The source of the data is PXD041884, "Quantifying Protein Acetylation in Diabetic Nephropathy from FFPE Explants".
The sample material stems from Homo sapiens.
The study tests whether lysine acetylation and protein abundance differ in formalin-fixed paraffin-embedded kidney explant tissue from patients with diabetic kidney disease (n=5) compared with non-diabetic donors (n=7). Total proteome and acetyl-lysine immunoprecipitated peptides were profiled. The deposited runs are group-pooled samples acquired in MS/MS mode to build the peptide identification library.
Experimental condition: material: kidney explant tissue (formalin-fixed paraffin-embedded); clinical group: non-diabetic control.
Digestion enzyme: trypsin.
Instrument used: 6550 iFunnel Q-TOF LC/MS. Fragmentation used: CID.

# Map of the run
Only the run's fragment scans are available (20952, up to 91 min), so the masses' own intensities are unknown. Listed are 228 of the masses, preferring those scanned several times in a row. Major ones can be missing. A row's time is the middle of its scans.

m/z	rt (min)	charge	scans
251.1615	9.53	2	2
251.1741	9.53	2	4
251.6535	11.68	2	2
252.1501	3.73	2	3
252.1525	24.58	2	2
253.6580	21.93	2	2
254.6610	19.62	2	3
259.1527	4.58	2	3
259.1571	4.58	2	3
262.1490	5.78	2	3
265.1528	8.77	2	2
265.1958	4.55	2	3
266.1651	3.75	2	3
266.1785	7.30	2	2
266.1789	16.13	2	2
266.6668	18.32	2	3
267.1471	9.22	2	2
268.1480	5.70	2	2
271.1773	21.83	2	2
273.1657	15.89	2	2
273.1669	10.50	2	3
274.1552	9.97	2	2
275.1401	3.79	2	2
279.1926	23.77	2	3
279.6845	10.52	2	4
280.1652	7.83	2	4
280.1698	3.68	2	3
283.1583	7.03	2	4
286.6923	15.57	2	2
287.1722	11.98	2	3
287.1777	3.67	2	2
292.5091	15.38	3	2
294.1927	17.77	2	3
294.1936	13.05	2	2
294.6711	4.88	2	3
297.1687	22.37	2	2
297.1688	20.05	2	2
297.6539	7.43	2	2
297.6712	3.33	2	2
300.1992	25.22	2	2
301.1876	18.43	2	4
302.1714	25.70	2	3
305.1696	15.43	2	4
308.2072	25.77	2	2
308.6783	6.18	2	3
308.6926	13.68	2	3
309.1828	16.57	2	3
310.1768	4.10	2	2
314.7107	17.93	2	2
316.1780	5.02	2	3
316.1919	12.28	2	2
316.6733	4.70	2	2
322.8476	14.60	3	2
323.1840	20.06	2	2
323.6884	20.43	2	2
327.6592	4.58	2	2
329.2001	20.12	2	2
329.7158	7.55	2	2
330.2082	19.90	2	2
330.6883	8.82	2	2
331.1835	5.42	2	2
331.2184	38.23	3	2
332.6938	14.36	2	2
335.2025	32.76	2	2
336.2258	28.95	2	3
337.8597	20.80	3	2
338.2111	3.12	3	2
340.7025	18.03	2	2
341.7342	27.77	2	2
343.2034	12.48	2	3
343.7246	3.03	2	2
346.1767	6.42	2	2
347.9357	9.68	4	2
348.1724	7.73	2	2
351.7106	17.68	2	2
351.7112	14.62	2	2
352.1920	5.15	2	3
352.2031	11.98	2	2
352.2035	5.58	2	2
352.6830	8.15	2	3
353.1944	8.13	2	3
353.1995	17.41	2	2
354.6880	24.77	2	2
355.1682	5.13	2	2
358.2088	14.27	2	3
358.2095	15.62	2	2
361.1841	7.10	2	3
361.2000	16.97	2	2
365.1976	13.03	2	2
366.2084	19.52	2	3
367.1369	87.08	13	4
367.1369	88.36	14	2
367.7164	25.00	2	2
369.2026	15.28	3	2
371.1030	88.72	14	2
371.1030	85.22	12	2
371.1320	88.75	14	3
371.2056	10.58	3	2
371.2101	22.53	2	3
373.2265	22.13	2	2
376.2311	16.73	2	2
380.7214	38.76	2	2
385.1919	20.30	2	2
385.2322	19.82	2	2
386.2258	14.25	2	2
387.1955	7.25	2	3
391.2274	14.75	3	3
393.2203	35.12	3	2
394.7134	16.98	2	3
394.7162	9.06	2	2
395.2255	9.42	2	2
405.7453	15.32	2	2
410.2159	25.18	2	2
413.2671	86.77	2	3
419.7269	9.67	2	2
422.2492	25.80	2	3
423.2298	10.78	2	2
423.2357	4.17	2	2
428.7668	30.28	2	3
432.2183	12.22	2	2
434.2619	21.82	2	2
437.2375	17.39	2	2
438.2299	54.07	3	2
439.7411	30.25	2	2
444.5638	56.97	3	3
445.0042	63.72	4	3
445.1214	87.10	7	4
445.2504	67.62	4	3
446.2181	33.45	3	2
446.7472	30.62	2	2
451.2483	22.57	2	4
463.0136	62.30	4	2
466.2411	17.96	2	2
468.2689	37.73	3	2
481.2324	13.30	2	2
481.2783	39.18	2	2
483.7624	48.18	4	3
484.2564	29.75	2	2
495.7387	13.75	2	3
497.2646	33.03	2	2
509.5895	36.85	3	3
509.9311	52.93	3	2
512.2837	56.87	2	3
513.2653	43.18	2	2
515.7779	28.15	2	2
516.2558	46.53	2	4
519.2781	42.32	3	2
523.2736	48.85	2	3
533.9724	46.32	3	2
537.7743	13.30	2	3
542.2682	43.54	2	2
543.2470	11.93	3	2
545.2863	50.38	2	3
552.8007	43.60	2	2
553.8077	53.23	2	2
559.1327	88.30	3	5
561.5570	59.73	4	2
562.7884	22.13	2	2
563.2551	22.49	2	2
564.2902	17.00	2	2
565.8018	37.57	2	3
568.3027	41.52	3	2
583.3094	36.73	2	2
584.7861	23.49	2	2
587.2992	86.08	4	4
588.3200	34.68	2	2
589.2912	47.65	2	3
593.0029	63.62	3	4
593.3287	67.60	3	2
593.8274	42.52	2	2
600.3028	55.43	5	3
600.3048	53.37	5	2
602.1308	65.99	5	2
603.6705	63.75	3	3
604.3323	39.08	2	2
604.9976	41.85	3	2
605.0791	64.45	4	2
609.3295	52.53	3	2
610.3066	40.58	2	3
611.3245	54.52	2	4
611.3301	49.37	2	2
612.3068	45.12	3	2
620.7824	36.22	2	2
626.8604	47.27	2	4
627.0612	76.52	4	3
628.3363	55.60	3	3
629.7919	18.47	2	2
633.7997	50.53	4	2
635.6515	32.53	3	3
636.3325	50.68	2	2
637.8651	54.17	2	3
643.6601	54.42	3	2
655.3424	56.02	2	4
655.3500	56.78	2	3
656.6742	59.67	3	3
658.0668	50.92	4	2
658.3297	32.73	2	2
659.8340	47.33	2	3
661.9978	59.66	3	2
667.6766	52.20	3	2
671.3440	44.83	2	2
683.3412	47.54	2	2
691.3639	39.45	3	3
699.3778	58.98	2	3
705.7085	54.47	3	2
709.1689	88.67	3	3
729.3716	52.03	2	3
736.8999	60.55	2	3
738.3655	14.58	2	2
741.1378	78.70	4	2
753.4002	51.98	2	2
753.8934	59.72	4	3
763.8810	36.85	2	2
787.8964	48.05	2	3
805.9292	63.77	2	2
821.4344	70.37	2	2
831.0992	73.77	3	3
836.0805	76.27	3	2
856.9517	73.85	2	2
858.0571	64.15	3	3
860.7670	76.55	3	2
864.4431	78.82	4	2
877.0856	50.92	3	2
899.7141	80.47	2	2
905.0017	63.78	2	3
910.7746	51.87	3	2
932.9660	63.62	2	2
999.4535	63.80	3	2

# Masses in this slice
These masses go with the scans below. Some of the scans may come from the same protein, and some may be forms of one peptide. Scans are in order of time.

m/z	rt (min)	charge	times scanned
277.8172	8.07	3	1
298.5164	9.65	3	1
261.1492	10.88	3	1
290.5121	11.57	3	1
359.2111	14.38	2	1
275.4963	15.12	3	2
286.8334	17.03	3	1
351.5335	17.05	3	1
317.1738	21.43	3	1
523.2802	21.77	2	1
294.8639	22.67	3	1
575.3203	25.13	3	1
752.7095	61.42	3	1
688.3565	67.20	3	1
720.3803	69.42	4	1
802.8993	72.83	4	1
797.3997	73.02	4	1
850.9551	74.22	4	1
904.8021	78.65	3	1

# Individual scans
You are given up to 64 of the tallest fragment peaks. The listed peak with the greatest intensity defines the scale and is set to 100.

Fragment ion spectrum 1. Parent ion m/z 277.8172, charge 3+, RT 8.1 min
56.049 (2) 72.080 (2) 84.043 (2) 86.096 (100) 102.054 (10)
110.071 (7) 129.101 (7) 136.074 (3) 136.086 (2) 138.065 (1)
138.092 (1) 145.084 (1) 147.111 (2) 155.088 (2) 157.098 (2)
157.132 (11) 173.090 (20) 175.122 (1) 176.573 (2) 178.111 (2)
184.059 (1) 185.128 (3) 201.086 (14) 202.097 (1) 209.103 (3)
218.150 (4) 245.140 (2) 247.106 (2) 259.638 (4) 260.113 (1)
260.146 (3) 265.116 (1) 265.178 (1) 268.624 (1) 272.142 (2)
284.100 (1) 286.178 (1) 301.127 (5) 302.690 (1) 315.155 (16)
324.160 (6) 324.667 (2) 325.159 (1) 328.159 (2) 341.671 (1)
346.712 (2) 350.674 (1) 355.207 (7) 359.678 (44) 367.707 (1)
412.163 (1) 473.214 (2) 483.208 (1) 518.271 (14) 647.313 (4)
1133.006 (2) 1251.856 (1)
Marked peaks: 84.043: immonium E-H2O; 86.096: immonium L/I; 102.054: immonium E; 110.071: immonium H; 129.101: y1-H2O; 136.074: immonium Y; 147.111: y1; 157.132: a2; 173.090: internal-AE-CO; 185.128: b2; 201.086: internal-AE; 209.103: internal-HA; 218.150: y2; 259.638: y4 2+; 272.142: p-NH3 3+; 286.178: a3; 301.127: internal-YH; 315.155: y5-H2O 2+; 324.160: y5 2+; 350.674: y6-H2O 2+; 355.207: y3; 359.678: y6 2+; 518.271: y4; 647.313: y5
Best hit: LAEYHAK
Posterior probability: 99%
Protein: Apolipoprotein A-I (APOA1, P02647)

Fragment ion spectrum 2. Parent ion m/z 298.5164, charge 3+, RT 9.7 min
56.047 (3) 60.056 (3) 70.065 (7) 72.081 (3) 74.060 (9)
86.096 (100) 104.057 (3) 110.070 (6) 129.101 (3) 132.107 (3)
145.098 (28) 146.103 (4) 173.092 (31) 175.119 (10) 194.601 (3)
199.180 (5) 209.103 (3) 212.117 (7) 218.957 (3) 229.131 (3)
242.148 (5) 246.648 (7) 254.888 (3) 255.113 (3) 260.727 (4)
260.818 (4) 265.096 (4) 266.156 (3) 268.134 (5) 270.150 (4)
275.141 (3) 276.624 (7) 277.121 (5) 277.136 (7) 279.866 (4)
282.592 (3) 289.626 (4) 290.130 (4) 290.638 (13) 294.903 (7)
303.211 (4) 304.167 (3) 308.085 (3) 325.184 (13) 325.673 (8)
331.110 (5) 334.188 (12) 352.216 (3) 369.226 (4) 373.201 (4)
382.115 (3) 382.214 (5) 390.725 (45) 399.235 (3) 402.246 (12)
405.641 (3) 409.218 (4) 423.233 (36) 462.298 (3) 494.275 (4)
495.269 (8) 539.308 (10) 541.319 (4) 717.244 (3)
Marked peaks: 72.081: immonium V; 86.096: immonium L/I; 110.070: immonium H; 175.119: y1; 199.180: a2; 242.148: internal-LQ; 246.648: b4 2+; 325.673: y5-NH3 2+; 334.188: y5 2+; 382.214: y6-NH3 2+; 390.725: y6 2+; 402.246: y3; 539.308: y4
Best hit: ILQHVQR
Posterior probability: 95%
Protein: N-acylglucosamine 2-epimerase (RENBP, P51606)

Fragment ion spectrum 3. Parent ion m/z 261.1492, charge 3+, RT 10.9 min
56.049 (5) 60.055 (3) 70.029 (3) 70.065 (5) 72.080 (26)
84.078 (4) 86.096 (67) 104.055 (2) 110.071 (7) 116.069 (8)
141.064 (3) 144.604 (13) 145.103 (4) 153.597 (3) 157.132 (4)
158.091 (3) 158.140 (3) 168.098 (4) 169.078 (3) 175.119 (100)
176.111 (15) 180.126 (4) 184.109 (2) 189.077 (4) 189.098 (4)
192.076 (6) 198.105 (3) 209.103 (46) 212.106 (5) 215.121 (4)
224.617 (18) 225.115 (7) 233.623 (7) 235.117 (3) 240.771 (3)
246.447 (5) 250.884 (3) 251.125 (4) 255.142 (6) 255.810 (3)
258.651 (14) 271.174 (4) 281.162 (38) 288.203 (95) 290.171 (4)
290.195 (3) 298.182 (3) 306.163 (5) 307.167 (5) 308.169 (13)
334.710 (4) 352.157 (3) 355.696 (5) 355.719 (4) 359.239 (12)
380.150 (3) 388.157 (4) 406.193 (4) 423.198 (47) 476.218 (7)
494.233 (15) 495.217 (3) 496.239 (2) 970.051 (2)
Marked peaks: 72.080: immonium V; 86.096: immonium L/I; 110.071: immonium H; 144.604: y2 2+; 158.091: y1-NH3; 175.119: y1; 180.126: y3 2+; 209.103: b2; 212.106: b4 2+; 255.142: p-H2O 3+; 271.174: y2-NH3; 288.203: y2; 308.169: b3; 355.696: y6 2+; 359.239: y3; 423.198: b4; 476.218: b5-H2O; 494.233: b5
Best hit: AHVDALR
Posterior probability: 99%
Protein: Apolipoprotein A-I (APOA1, P02647)

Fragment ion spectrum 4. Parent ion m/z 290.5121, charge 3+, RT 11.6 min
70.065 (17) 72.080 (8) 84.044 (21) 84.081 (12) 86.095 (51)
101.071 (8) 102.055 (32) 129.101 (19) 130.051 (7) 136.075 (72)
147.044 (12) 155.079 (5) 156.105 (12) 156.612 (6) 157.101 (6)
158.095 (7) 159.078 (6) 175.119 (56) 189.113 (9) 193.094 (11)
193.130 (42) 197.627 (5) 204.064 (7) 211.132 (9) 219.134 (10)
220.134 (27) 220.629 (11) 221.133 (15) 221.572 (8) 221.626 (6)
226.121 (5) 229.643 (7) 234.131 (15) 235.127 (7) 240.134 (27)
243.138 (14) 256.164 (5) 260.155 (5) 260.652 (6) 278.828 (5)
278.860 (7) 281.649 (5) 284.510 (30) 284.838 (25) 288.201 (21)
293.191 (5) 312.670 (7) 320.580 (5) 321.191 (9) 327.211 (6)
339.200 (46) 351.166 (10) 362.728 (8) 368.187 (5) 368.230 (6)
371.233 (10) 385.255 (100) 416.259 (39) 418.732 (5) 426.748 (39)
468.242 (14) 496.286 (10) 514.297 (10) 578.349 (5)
Marked peaks: 70.065: immonium P; 72.080: immonium V; 84.044: immonium E-H2O; 84.081: immonium K-NH3; 86.095: immonium L/I; 101.071: a1; 102.055: immonium E; 175.119: y1; 193.130: y3 2+; 234.131: b4-H2O 2+; 240.134: b2-NH3; 243.138: b4 2+; 284.510: p-H2O 3+; 284.838: p-NH3 3+; 288.201: y2; 339.200: b3-NH3; 368.230: y3-NH3; 371.233: y6 2+; 385.255: y3; 468.242: b4-NH3; 496.286: y4-H2O; 514.297: y4
Best hit: QKVEPLR
Posterior probability: 99%
Protein: Apolipoprotein A-I (APOA1, P02647)

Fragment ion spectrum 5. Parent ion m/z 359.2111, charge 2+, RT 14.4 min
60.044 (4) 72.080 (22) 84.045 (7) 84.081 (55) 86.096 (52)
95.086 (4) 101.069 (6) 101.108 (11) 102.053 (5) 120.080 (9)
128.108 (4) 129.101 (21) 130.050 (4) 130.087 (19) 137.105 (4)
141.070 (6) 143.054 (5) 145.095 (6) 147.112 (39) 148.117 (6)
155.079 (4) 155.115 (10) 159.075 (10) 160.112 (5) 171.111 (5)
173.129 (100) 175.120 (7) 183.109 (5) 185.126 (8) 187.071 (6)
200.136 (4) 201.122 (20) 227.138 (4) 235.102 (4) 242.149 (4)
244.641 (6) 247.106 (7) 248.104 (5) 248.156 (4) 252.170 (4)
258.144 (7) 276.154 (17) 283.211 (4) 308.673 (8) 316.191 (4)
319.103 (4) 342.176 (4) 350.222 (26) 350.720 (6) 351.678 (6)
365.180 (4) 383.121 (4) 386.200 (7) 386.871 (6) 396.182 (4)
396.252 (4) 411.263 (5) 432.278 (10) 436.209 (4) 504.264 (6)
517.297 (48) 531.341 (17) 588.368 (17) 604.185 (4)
Marked peaks: 72.080: immonium V; 84.045: immonium E-H2O; 84.081: immonium K-NH3; 86.096: immonium L/I; 102.053: a1; 129.101: y1-H2O; 130.087: y1-NH3; 147.112: y1; 148.117: y1 isotope; 159.075: a2; 187.071: b2; 248.156: y2; 258.144: a3; 432.278: y4; 531.341: y5; 588.368: y6
Best hit: EGVALTK
Posterior probability: 60%
Lower-ranked matches: DAVAITK (confidence 35%)
Protein: Olfactory receptor 6C76 (OR6C76, A6NM76), if the peptide is right

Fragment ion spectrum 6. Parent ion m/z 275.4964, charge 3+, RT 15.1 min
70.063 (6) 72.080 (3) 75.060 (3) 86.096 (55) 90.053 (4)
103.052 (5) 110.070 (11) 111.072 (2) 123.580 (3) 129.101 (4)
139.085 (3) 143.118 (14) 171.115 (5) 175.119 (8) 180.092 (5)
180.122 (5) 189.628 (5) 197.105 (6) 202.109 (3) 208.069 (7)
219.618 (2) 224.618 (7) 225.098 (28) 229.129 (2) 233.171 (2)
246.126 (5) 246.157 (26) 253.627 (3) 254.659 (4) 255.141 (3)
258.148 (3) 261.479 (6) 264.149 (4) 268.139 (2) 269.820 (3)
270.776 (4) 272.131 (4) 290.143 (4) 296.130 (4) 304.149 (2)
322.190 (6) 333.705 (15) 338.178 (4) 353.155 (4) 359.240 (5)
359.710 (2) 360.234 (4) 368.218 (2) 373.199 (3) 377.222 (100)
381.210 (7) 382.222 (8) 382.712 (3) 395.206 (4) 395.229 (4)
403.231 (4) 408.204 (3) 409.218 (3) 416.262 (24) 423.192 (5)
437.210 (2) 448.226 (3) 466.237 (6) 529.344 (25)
Marked peaks: 86.096: immonium L/I; 110.070: immonium H; 111.072: immonium H isotope; 123.580: y2 2+; 175.119: y1; 180.122: y3 2+; 224.618: b5-H2O 2+; 225.098: internal-SH; 229.129: y2-NH3; 246.157: y2; 268.139: a3; 269.820: p-NH3 3+; 296.130: b3; 333.705: y6 2+; 359.240: y3; 368.218: y7-H2O 2+; 377.222: y7 2+; 395.206: internal-SHLG; 409.218: b4; 416.262: y4; 448.226: b5-H2O; 466.237: b5; 529.344: y5
Best hit: ASHLGLAR
Posterior probability: 99%
Protein: Complement C3 (C3, P01024)

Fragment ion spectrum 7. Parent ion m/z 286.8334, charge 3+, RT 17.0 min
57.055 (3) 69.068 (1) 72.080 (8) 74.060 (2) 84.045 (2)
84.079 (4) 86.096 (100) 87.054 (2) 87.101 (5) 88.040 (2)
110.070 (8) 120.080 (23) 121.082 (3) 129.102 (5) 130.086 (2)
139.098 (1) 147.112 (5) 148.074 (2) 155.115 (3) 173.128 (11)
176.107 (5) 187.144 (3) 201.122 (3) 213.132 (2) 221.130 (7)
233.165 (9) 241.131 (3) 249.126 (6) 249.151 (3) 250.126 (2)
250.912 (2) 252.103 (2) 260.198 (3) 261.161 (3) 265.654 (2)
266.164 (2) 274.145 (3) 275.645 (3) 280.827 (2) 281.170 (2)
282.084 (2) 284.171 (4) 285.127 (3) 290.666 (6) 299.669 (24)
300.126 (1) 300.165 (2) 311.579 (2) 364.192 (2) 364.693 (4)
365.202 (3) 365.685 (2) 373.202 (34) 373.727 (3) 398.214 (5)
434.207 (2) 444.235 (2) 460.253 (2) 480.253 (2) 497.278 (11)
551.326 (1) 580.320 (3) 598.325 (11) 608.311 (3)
Marked peaks: 72.080: immonium V; 74.060: y1 2+; 84.079: immonium K-NH3; 86.096: immonium L/I; 87.054: immonium N; 87.101: immonium L/I isotope; 110.070: immonium H; 120.080: immonium F; 121.082: immonium F isotope; 129.102: y1-H2O; 130.086: y1-NH3; 147.112: y1; 173.128: internal-TV-CO; 201.122: internal-TV; 233.165: a2; 261.161: b2; 280.827: p-H2O 3+; 284.171: y2; 290.666: y5-H2O 2+; 299.669: y5 2+; 364.192: y6-H2O 2+; 364.693: y6-NH3 2+; 373.202: y6 2+; 398.214: y3; 480.253: y4-NH3; 497.278: y4; 580.320: y5-H2O; 598.325: y5
Best hit: IFTVNHK
Posterior probability: 99%
Protein: Complement C3 (C3, P01024)

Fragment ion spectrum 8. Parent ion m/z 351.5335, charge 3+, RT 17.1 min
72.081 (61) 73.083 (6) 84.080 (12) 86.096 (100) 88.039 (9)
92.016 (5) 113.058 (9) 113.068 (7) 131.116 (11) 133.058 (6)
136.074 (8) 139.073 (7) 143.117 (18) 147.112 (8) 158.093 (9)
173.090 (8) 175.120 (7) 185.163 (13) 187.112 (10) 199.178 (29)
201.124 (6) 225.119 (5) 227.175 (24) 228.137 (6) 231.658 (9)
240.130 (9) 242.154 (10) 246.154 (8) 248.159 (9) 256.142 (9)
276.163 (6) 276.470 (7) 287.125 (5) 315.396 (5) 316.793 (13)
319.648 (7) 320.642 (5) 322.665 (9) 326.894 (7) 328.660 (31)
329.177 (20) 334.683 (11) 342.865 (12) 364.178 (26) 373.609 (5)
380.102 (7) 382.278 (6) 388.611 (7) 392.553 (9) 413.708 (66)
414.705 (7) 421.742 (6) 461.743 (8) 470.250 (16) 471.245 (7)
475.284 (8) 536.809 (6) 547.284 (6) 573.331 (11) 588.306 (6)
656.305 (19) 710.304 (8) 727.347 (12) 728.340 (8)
Marked peaks: 72.081: immonium V; 73.083: immonium V isotope; 86.096: immonium L/I; 158.093: y1-NH3; 175.120: y1; 199.178: a2; 227.175: b2; 276.163: y2; 319.648: y6-H2O 2+; 328.660: y6 2+; 364.178: y7 2+; 413.708: y8 2+; 461.743: y9-NH3 2+; 470.250: y4; 656.305: y6; 727.347: y7
Best hit: LLVAGEGHTR
Posterior probability: 99%
Protein: Alanine aminotransferase 1 (GPT, P24298)

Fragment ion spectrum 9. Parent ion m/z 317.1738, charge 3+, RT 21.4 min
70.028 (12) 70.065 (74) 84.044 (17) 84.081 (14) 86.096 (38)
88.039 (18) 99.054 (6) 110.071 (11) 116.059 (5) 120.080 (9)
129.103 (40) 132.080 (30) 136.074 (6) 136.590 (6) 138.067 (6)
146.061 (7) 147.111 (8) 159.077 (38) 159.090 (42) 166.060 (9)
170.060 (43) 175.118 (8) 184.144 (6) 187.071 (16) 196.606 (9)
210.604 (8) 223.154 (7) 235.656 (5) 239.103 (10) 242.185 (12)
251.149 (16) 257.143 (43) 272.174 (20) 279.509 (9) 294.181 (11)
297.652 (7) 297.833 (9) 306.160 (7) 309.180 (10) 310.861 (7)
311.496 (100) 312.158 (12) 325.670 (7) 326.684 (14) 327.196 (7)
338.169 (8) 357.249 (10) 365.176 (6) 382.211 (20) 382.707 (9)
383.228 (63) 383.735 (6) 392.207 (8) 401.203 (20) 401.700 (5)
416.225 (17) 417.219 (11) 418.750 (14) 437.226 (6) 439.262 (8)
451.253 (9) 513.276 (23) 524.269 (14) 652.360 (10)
Marked peaks: 70.065: immonium P; 86.096: immonium L/I; 110.071: immonium H; 159.090: immonium W; 175.118: y1; 257.143: y5 2+; 272.174: a2; 311.496: p-NH3 3+; 325.670: y6 2+; 382.211: y7 2+; 416.225: y4; 437.226: b3; 513.276: y5
Best hit: WIHPPSGR
Posterior probability: 90%
Protein: Adenylate kinase 4, mitochondrial (AK4, P27144)

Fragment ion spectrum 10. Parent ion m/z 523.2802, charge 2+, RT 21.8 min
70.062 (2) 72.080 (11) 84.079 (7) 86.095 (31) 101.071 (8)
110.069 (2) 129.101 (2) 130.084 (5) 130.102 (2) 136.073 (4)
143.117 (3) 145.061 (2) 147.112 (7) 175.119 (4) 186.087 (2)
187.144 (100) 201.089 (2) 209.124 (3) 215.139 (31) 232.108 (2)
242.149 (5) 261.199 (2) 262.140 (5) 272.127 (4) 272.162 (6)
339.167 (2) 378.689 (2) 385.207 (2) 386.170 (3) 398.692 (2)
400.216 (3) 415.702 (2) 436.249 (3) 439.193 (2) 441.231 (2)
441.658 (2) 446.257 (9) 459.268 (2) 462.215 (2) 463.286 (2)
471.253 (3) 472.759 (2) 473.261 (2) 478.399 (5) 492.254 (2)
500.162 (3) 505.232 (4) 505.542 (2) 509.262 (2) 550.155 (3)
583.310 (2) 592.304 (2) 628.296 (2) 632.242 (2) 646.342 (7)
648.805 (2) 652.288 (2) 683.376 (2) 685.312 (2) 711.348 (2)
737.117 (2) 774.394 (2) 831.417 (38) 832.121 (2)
Marked peaks: 84.079: immonium K-NH3; 86.095: immonium L/I; 101.071: immonium Q; 129.101: y1-H2O; 130.084: y1-NH3; 147.112: y1; 186.087: internal-GQ; 187.144: a2; 215.139: b2; 262.140: y2; 272.162: b3; 385.207: internal-AEAL; 400.216: b4; 446.257: y4; 471.253: b5; 472.759: y9 2+; 473.261: y9 2+ isotope; 646.342: y6; 774.394: y7; 831.417: y8
Best hit: TLGQAEALDK
Posterior probability: 99%
Protein: Adenylate kinase 4, mitochondrial (AK4, P27144)

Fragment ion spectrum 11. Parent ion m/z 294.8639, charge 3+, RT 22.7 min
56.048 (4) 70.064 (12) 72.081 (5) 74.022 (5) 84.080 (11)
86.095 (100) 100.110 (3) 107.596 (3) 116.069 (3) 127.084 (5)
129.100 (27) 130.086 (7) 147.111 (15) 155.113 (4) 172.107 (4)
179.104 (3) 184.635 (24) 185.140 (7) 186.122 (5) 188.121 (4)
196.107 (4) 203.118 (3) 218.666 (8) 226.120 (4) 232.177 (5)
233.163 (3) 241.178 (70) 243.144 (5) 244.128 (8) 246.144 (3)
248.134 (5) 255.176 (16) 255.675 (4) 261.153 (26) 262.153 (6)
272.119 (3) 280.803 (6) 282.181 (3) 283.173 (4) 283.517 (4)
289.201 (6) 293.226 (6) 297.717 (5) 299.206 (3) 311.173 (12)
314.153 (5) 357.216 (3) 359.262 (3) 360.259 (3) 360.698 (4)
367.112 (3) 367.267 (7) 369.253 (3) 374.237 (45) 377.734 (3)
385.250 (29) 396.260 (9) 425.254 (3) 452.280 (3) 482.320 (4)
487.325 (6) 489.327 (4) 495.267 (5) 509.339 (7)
Marked peaks: 70.064: immonium P; 84.080: immonium K-NH3; 86.095: immonium L/I; 129.100: y1-H2O; 130.086: y1-NH3; 147.111: y1; 186.122: internal-KG; 243.144: y2-H2O; 244.128: y2-NH3; 255.176: b5 2+; 261.153: y2; 282.181: b3-NH3; 283.173: internal-KGP; 299.206: b3; 357.216: y3-NH3; 374.237: y3; 385.250: y7 2+; 396.260: b4; 487.325: y4; 509.339: b5
Best hit: LKGPLLNK
Posterior probability: 99%
Protein: Complement C3 (C3, P01024)

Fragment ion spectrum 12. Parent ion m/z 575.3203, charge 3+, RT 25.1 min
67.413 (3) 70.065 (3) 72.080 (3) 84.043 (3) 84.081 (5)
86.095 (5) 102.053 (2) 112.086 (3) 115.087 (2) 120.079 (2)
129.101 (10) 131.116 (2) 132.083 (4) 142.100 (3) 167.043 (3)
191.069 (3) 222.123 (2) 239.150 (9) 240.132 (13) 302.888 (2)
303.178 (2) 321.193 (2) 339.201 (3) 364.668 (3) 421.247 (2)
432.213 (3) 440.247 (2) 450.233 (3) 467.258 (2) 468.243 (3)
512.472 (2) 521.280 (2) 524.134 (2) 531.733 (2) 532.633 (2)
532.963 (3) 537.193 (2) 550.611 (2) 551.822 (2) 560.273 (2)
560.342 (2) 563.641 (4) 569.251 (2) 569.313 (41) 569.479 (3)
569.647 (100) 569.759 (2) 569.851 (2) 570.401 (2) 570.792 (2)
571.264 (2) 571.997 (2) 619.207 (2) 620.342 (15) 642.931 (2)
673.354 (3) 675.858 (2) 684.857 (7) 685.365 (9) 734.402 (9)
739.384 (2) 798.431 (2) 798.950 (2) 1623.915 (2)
Marked peaks: 70.065: immonium P; 72.080: immonium V; 84.043: immonium E-H2O; 84.081: immonium K-NH3; 86.095: immonium L/I; 102.053: immonium E; 112.086: immonium R-NH3; 120.079: b2-H2O 2+; 239.150: b2-H2O; 240.132: b2-NH3; 303.178: y3; 339.201: b3-NH3; 432.213: y4; 467.258: b4-H2O; 468.243: b4-NH3; 560.273: y5; 569.313: p-H2O 3+; 569.647: p-NH3 3+; 620.342: y11 2+; 673.354: y6; 675.858: y12-H2O 2+; 684.857: y12 2+; 685.365: y12 2+ isotope; 734.402: y13 2+; 798.431: y14 2+
Best hit: QKVEPLRAELQEGAR
Posterior probability: 99%
Protein: Apolipoprotein A-I (APOA1, P02647)

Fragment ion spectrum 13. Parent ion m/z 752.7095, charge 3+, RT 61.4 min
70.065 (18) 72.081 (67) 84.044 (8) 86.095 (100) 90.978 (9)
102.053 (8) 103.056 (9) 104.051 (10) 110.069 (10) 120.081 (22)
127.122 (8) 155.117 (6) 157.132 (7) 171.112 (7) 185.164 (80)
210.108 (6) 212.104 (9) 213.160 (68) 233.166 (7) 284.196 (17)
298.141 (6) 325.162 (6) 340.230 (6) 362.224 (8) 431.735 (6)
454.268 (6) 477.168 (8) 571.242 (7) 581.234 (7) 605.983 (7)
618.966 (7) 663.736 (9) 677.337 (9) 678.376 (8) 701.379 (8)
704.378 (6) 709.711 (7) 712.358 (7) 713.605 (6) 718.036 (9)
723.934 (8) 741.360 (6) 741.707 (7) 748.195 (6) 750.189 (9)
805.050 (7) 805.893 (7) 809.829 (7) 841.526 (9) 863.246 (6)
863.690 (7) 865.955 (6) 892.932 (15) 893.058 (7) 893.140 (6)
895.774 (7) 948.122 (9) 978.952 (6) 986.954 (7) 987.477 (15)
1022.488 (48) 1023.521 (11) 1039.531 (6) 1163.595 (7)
Marked peaks: -
Best hit: none found

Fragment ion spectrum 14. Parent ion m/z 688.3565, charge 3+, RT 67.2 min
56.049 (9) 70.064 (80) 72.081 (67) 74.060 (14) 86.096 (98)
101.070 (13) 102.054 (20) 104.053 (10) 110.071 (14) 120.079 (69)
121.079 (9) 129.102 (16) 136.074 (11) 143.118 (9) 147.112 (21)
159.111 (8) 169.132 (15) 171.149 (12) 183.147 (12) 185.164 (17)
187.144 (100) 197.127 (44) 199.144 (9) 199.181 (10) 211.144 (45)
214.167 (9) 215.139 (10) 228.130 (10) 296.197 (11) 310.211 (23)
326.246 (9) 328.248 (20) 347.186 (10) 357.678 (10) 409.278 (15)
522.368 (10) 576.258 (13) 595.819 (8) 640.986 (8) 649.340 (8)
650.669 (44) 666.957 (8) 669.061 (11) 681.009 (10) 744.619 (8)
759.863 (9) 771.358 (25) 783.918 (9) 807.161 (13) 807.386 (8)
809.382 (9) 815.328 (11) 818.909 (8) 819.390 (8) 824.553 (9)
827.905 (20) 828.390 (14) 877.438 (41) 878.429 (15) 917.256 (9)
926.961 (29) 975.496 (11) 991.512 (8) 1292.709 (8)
Marked peaks: 70.064: immonium P; 72.081: immonium V; 74.060: y1 2+; 86.096: immonium L/I; 102.054: immonium E; 129.102: y1-H2O; 147.112: y1; 169.132: internal-PV-CO; 171.149: internal-VV-CO; 183.147: a2; 197.127: internal-PV; 199.144: internal-VV; 211.144: b2; 296.197: internal-PVV; 310.211: b3; 409.278: b4; 522.368: b5; 650.669: y18 3+; 771.358: y14 2+; 818.909: y15-H2O 2+; 819.390: y15-NH3 2+; 827.905: y15 2+; 877.438: y16 2+; 926.961: y17 2+; 975.496: y18 2+
Best hit: LPVVIGGLLDVDC(cam)SEDVIK + a sodium ion in place of a proton (+21.982 Da) (site open)
Posterior probability: 30%
Lower-ranked matches: other (confidence 70%)
Protein: Clathrin heavy chain 1 (CLTC, Q00610), if the peptide is right

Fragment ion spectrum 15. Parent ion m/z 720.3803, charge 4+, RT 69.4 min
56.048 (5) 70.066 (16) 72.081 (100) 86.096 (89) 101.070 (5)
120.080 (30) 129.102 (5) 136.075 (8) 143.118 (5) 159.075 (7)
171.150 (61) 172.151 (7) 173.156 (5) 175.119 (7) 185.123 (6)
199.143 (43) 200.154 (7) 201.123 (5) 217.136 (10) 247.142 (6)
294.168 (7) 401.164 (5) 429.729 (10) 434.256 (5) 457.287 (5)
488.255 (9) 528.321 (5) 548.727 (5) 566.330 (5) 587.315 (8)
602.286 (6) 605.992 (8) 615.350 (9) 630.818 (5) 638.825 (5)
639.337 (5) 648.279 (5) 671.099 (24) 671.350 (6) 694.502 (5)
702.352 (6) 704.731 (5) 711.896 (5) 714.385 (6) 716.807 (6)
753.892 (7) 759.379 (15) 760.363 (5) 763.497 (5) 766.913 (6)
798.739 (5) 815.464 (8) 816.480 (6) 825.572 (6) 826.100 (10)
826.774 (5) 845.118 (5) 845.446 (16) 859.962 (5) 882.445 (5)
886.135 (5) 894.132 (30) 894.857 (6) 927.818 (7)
Marked peaks: 70.066: immonium P; 72.081: immonium V; 86.096: immonium L/I; 101.070: immonium Q; 120.080: immonium F; 129.102: y1-H2O; 159.075: internal-SA; 171.150: a2; 199.143: b2; 201.123: internal-SL; 247.142: internal-VF; 457.287: y4; 528.321: y5; 605.992: y17 3+; 615.350: y6; 766.913: y14 2+; 815.464: y8; 826.100: y23 3+; 845.118: y24 3+; 845.446: b8-H2O; 894.132: y25 3+
Best hit: VVFGPELVSLGPEEQFTVLSLSAGRPK + a sodium ion in place of a proton (+21.982 Da) (site open)
Posterior probability: 35%
Lower-ranked matches: other (confidence 65%)
Protein: Major vault protein (MVP, Q14764), if the peptide is right

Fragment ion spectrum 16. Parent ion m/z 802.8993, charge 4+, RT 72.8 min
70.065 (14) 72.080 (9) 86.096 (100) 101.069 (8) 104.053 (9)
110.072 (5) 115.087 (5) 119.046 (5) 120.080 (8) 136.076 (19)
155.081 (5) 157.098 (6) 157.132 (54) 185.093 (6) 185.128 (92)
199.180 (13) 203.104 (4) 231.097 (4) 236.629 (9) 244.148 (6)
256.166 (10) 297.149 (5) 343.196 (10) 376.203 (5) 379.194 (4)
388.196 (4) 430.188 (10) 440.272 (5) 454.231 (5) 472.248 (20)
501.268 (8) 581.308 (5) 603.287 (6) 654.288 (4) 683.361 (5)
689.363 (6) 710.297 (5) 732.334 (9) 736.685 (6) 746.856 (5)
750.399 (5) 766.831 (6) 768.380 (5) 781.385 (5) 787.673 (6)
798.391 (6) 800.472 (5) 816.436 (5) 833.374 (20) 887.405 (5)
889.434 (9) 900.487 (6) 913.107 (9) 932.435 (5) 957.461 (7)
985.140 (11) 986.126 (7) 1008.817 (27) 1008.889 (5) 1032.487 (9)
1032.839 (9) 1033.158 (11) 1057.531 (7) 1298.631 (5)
Marked peaks: -
Best hit: unassigned

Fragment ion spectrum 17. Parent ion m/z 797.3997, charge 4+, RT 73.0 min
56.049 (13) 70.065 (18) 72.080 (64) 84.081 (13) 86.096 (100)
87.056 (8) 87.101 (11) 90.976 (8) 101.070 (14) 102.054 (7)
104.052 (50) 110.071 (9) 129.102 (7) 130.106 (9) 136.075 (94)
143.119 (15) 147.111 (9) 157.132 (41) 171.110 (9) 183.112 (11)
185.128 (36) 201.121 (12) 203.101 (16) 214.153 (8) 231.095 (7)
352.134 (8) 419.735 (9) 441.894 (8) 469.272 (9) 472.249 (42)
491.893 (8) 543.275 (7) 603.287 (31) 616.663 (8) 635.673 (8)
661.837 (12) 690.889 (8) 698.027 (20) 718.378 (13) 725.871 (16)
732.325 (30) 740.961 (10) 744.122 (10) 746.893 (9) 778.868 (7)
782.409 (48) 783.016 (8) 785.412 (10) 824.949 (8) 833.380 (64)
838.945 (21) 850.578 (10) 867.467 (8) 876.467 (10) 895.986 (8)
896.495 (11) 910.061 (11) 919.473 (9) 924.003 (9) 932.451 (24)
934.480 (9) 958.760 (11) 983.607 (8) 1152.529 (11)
Marked peaks: 70.065: immonium P; 72.080: immonium V; 86.096: immonium L/I; 101.070: immonium Q; 102.054: immonium E; 104.052: immonium M; 110.071: immonium H; 136.075: immonium Y; 157.132: a2; 183.112: internal-IS-H2O; 185.128: b2; 201.121: internal-IS; 203.101: internal-TE-CO; 231.095: internal-TE; 352.134: internal-MGY; 543.275: b6; 603.287: y5; 661.837: b14 2+; 718.378: b15 2+; 732.325: y6; 782.409: b16 2+; 833.380: y7; 838.945: b17 2+; 924.003: b19 2+; 932.451: y8; 1152.529: y10
Best hit: LAASEAATAISHQAIQILGGMGYVTEMPAER
Posterior probability: 90%
Protein: Short-chain specific acyl-CoA dehydrogenase, mitochondrial (ACADS, P16219)

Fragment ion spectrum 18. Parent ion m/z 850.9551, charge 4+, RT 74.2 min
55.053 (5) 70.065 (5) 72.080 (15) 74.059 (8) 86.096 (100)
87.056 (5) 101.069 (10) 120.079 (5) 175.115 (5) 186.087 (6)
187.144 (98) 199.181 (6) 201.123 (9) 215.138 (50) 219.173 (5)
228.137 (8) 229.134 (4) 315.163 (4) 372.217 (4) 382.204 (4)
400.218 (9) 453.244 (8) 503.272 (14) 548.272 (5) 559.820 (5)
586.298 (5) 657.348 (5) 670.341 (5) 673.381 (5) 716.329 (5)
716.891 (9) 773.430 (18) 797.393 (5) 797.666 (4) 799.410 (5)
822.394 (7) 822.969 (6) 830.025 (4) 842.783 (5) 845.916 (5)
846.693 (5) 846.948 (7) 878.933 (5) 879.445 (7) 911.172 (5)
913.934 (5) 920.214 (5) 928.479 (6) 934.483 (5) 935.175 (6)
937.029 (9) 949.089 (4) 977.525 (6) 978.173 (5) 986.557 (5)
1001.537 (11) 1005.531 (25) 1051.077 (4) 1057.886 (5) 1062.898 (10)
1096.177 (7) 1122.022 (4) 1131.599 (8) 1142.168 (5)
Marked peaks: 70.065: immonium P; 72.080: immonium V; 74.059: immonium T; 86.096: immonium L/I; 87.056: immonium N; 101.069: immonium Q; 120.079: immonium F; 186.087: internal-GQ; 187.144: a2; 201.123: internal-IS; 215.138: b2; 382.204: b4-H2O; 400.218: b4; 453.244: b5-H2O; 503.272: y8 2+; 559.820: y9 2+; 673.381: y11 2+; 716.891: y12 2+; 773.430: y13 2+; 822.394: b15 2+; 822.969: y14 2+; 846.693: p-NH3 4+; 846.948: p-NH3 4+ isotope; 878.933: b16 2+; 928.479: b17 2+; 937.029: y16 2+; 977.525: y25 3+; 986.557: y17 2+; 1005.531: y8; 1051.077: y18 2+; 1062.898: y28 3+
Best hit: TLGQAEALDKIC(cam)EVDLVISLNIPFETLKDR
Posterior probability: 90%
Protein: Adenylate kinase 4, mitochondrial (AK4, P27144)

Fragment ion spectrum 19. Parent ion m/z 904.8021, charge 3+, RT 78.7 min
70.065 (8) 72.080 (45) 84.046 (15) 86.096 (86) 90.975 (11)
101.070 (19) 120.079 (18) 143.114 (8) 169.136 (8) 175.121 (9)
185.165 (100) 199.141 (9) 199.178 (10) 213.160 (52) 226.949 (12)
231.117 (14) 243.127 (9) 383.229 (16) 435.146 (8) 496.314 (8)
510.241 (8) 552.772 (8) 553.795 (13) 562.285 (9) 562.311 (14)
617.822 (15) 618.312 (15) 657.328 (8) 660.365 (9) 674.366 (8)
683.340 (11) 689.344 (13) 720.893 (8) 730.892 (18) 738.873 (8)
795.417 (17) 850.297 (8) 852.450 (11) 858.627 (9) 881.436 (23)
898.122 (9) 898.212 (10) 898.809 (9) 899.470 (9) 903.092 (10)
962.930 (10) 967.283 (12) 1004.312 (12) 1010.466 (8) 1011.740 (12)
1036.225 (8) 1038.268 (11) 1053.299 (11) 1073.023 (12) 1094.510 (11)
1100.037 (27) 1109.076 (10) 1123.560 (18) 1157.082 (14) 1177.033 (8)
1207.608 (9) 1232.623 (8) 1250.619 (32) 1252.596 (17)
Marked peaks: -
Best hit: no confident match

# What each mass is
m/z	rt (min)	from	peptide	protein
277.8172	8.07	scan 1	LAEYHAK	APOA1
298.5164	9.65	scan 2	ILQHVQR	RENBP
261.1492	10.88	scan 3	AHVDALR	APOA1
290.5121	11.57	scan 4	QKVEPLR	APOA1
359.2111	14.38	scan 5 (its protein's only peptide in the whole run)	EGVALTK (uncertain)	OR6C76, if the peptide is right (rests on one peptide)
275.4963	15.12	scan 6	ASHLGLAR	C3
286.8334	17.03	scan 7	IFTVNHK	C3
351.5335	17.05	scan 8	LLVAGEGHTR	GPT
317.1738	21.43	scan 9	WIHPPSGR	AK4
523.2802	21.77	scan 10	TLGQAEALDK	AK4
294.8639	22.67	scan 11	LKGPLLNK	C3
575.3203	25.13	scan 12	QKVEPLRAELQEGAR	APOA1
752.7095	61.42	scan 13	unknown	-
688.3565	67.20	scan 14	LPVVIGGLLDVDC(cam)SEDVIK with a sodium ion in place of a proton (+21.982 Da); the site is not settled (only a guess)	CLTC, if the peptide is right
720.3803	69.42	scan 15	VVFGPELVSLGPEEQFTVLSLSAGRPK and a sodium ion in place of a proton (+21.982 Da), position not fixed by the fragments (only a guess)	MVP, if the peptide is right
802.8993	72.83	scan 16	unknown	-
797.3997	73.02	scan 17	LAASEAATAISHQAIQILGGMGYVTEMPAER	ACADS
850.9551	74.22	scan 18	TLGQAEALDKIC(cam)EVDLVISLNIPFETLKDR	AK4
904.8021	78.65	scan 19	unknown	-

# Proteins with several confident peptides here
- Scans 1, 3, 4 and 12: 4 peptides of Apolipoprotein A-I (APOA1, P02647). These scans cover residues 141-155, 178-184 and 213-219 of its 267 residues.
- Scans 6, 7 and 11: 3 peptides of Complement C3 (C3, P01024). These scans cover residues 149-155, 741-748 and 1202-1209 of its 1663 residues.
- Scans 9, 10 and 18: 3 peptides of Adenylate kinase 4, mitochondrial (AK4, P27144). These scans cover residues 93-122 and 127-134 of its 223 residues.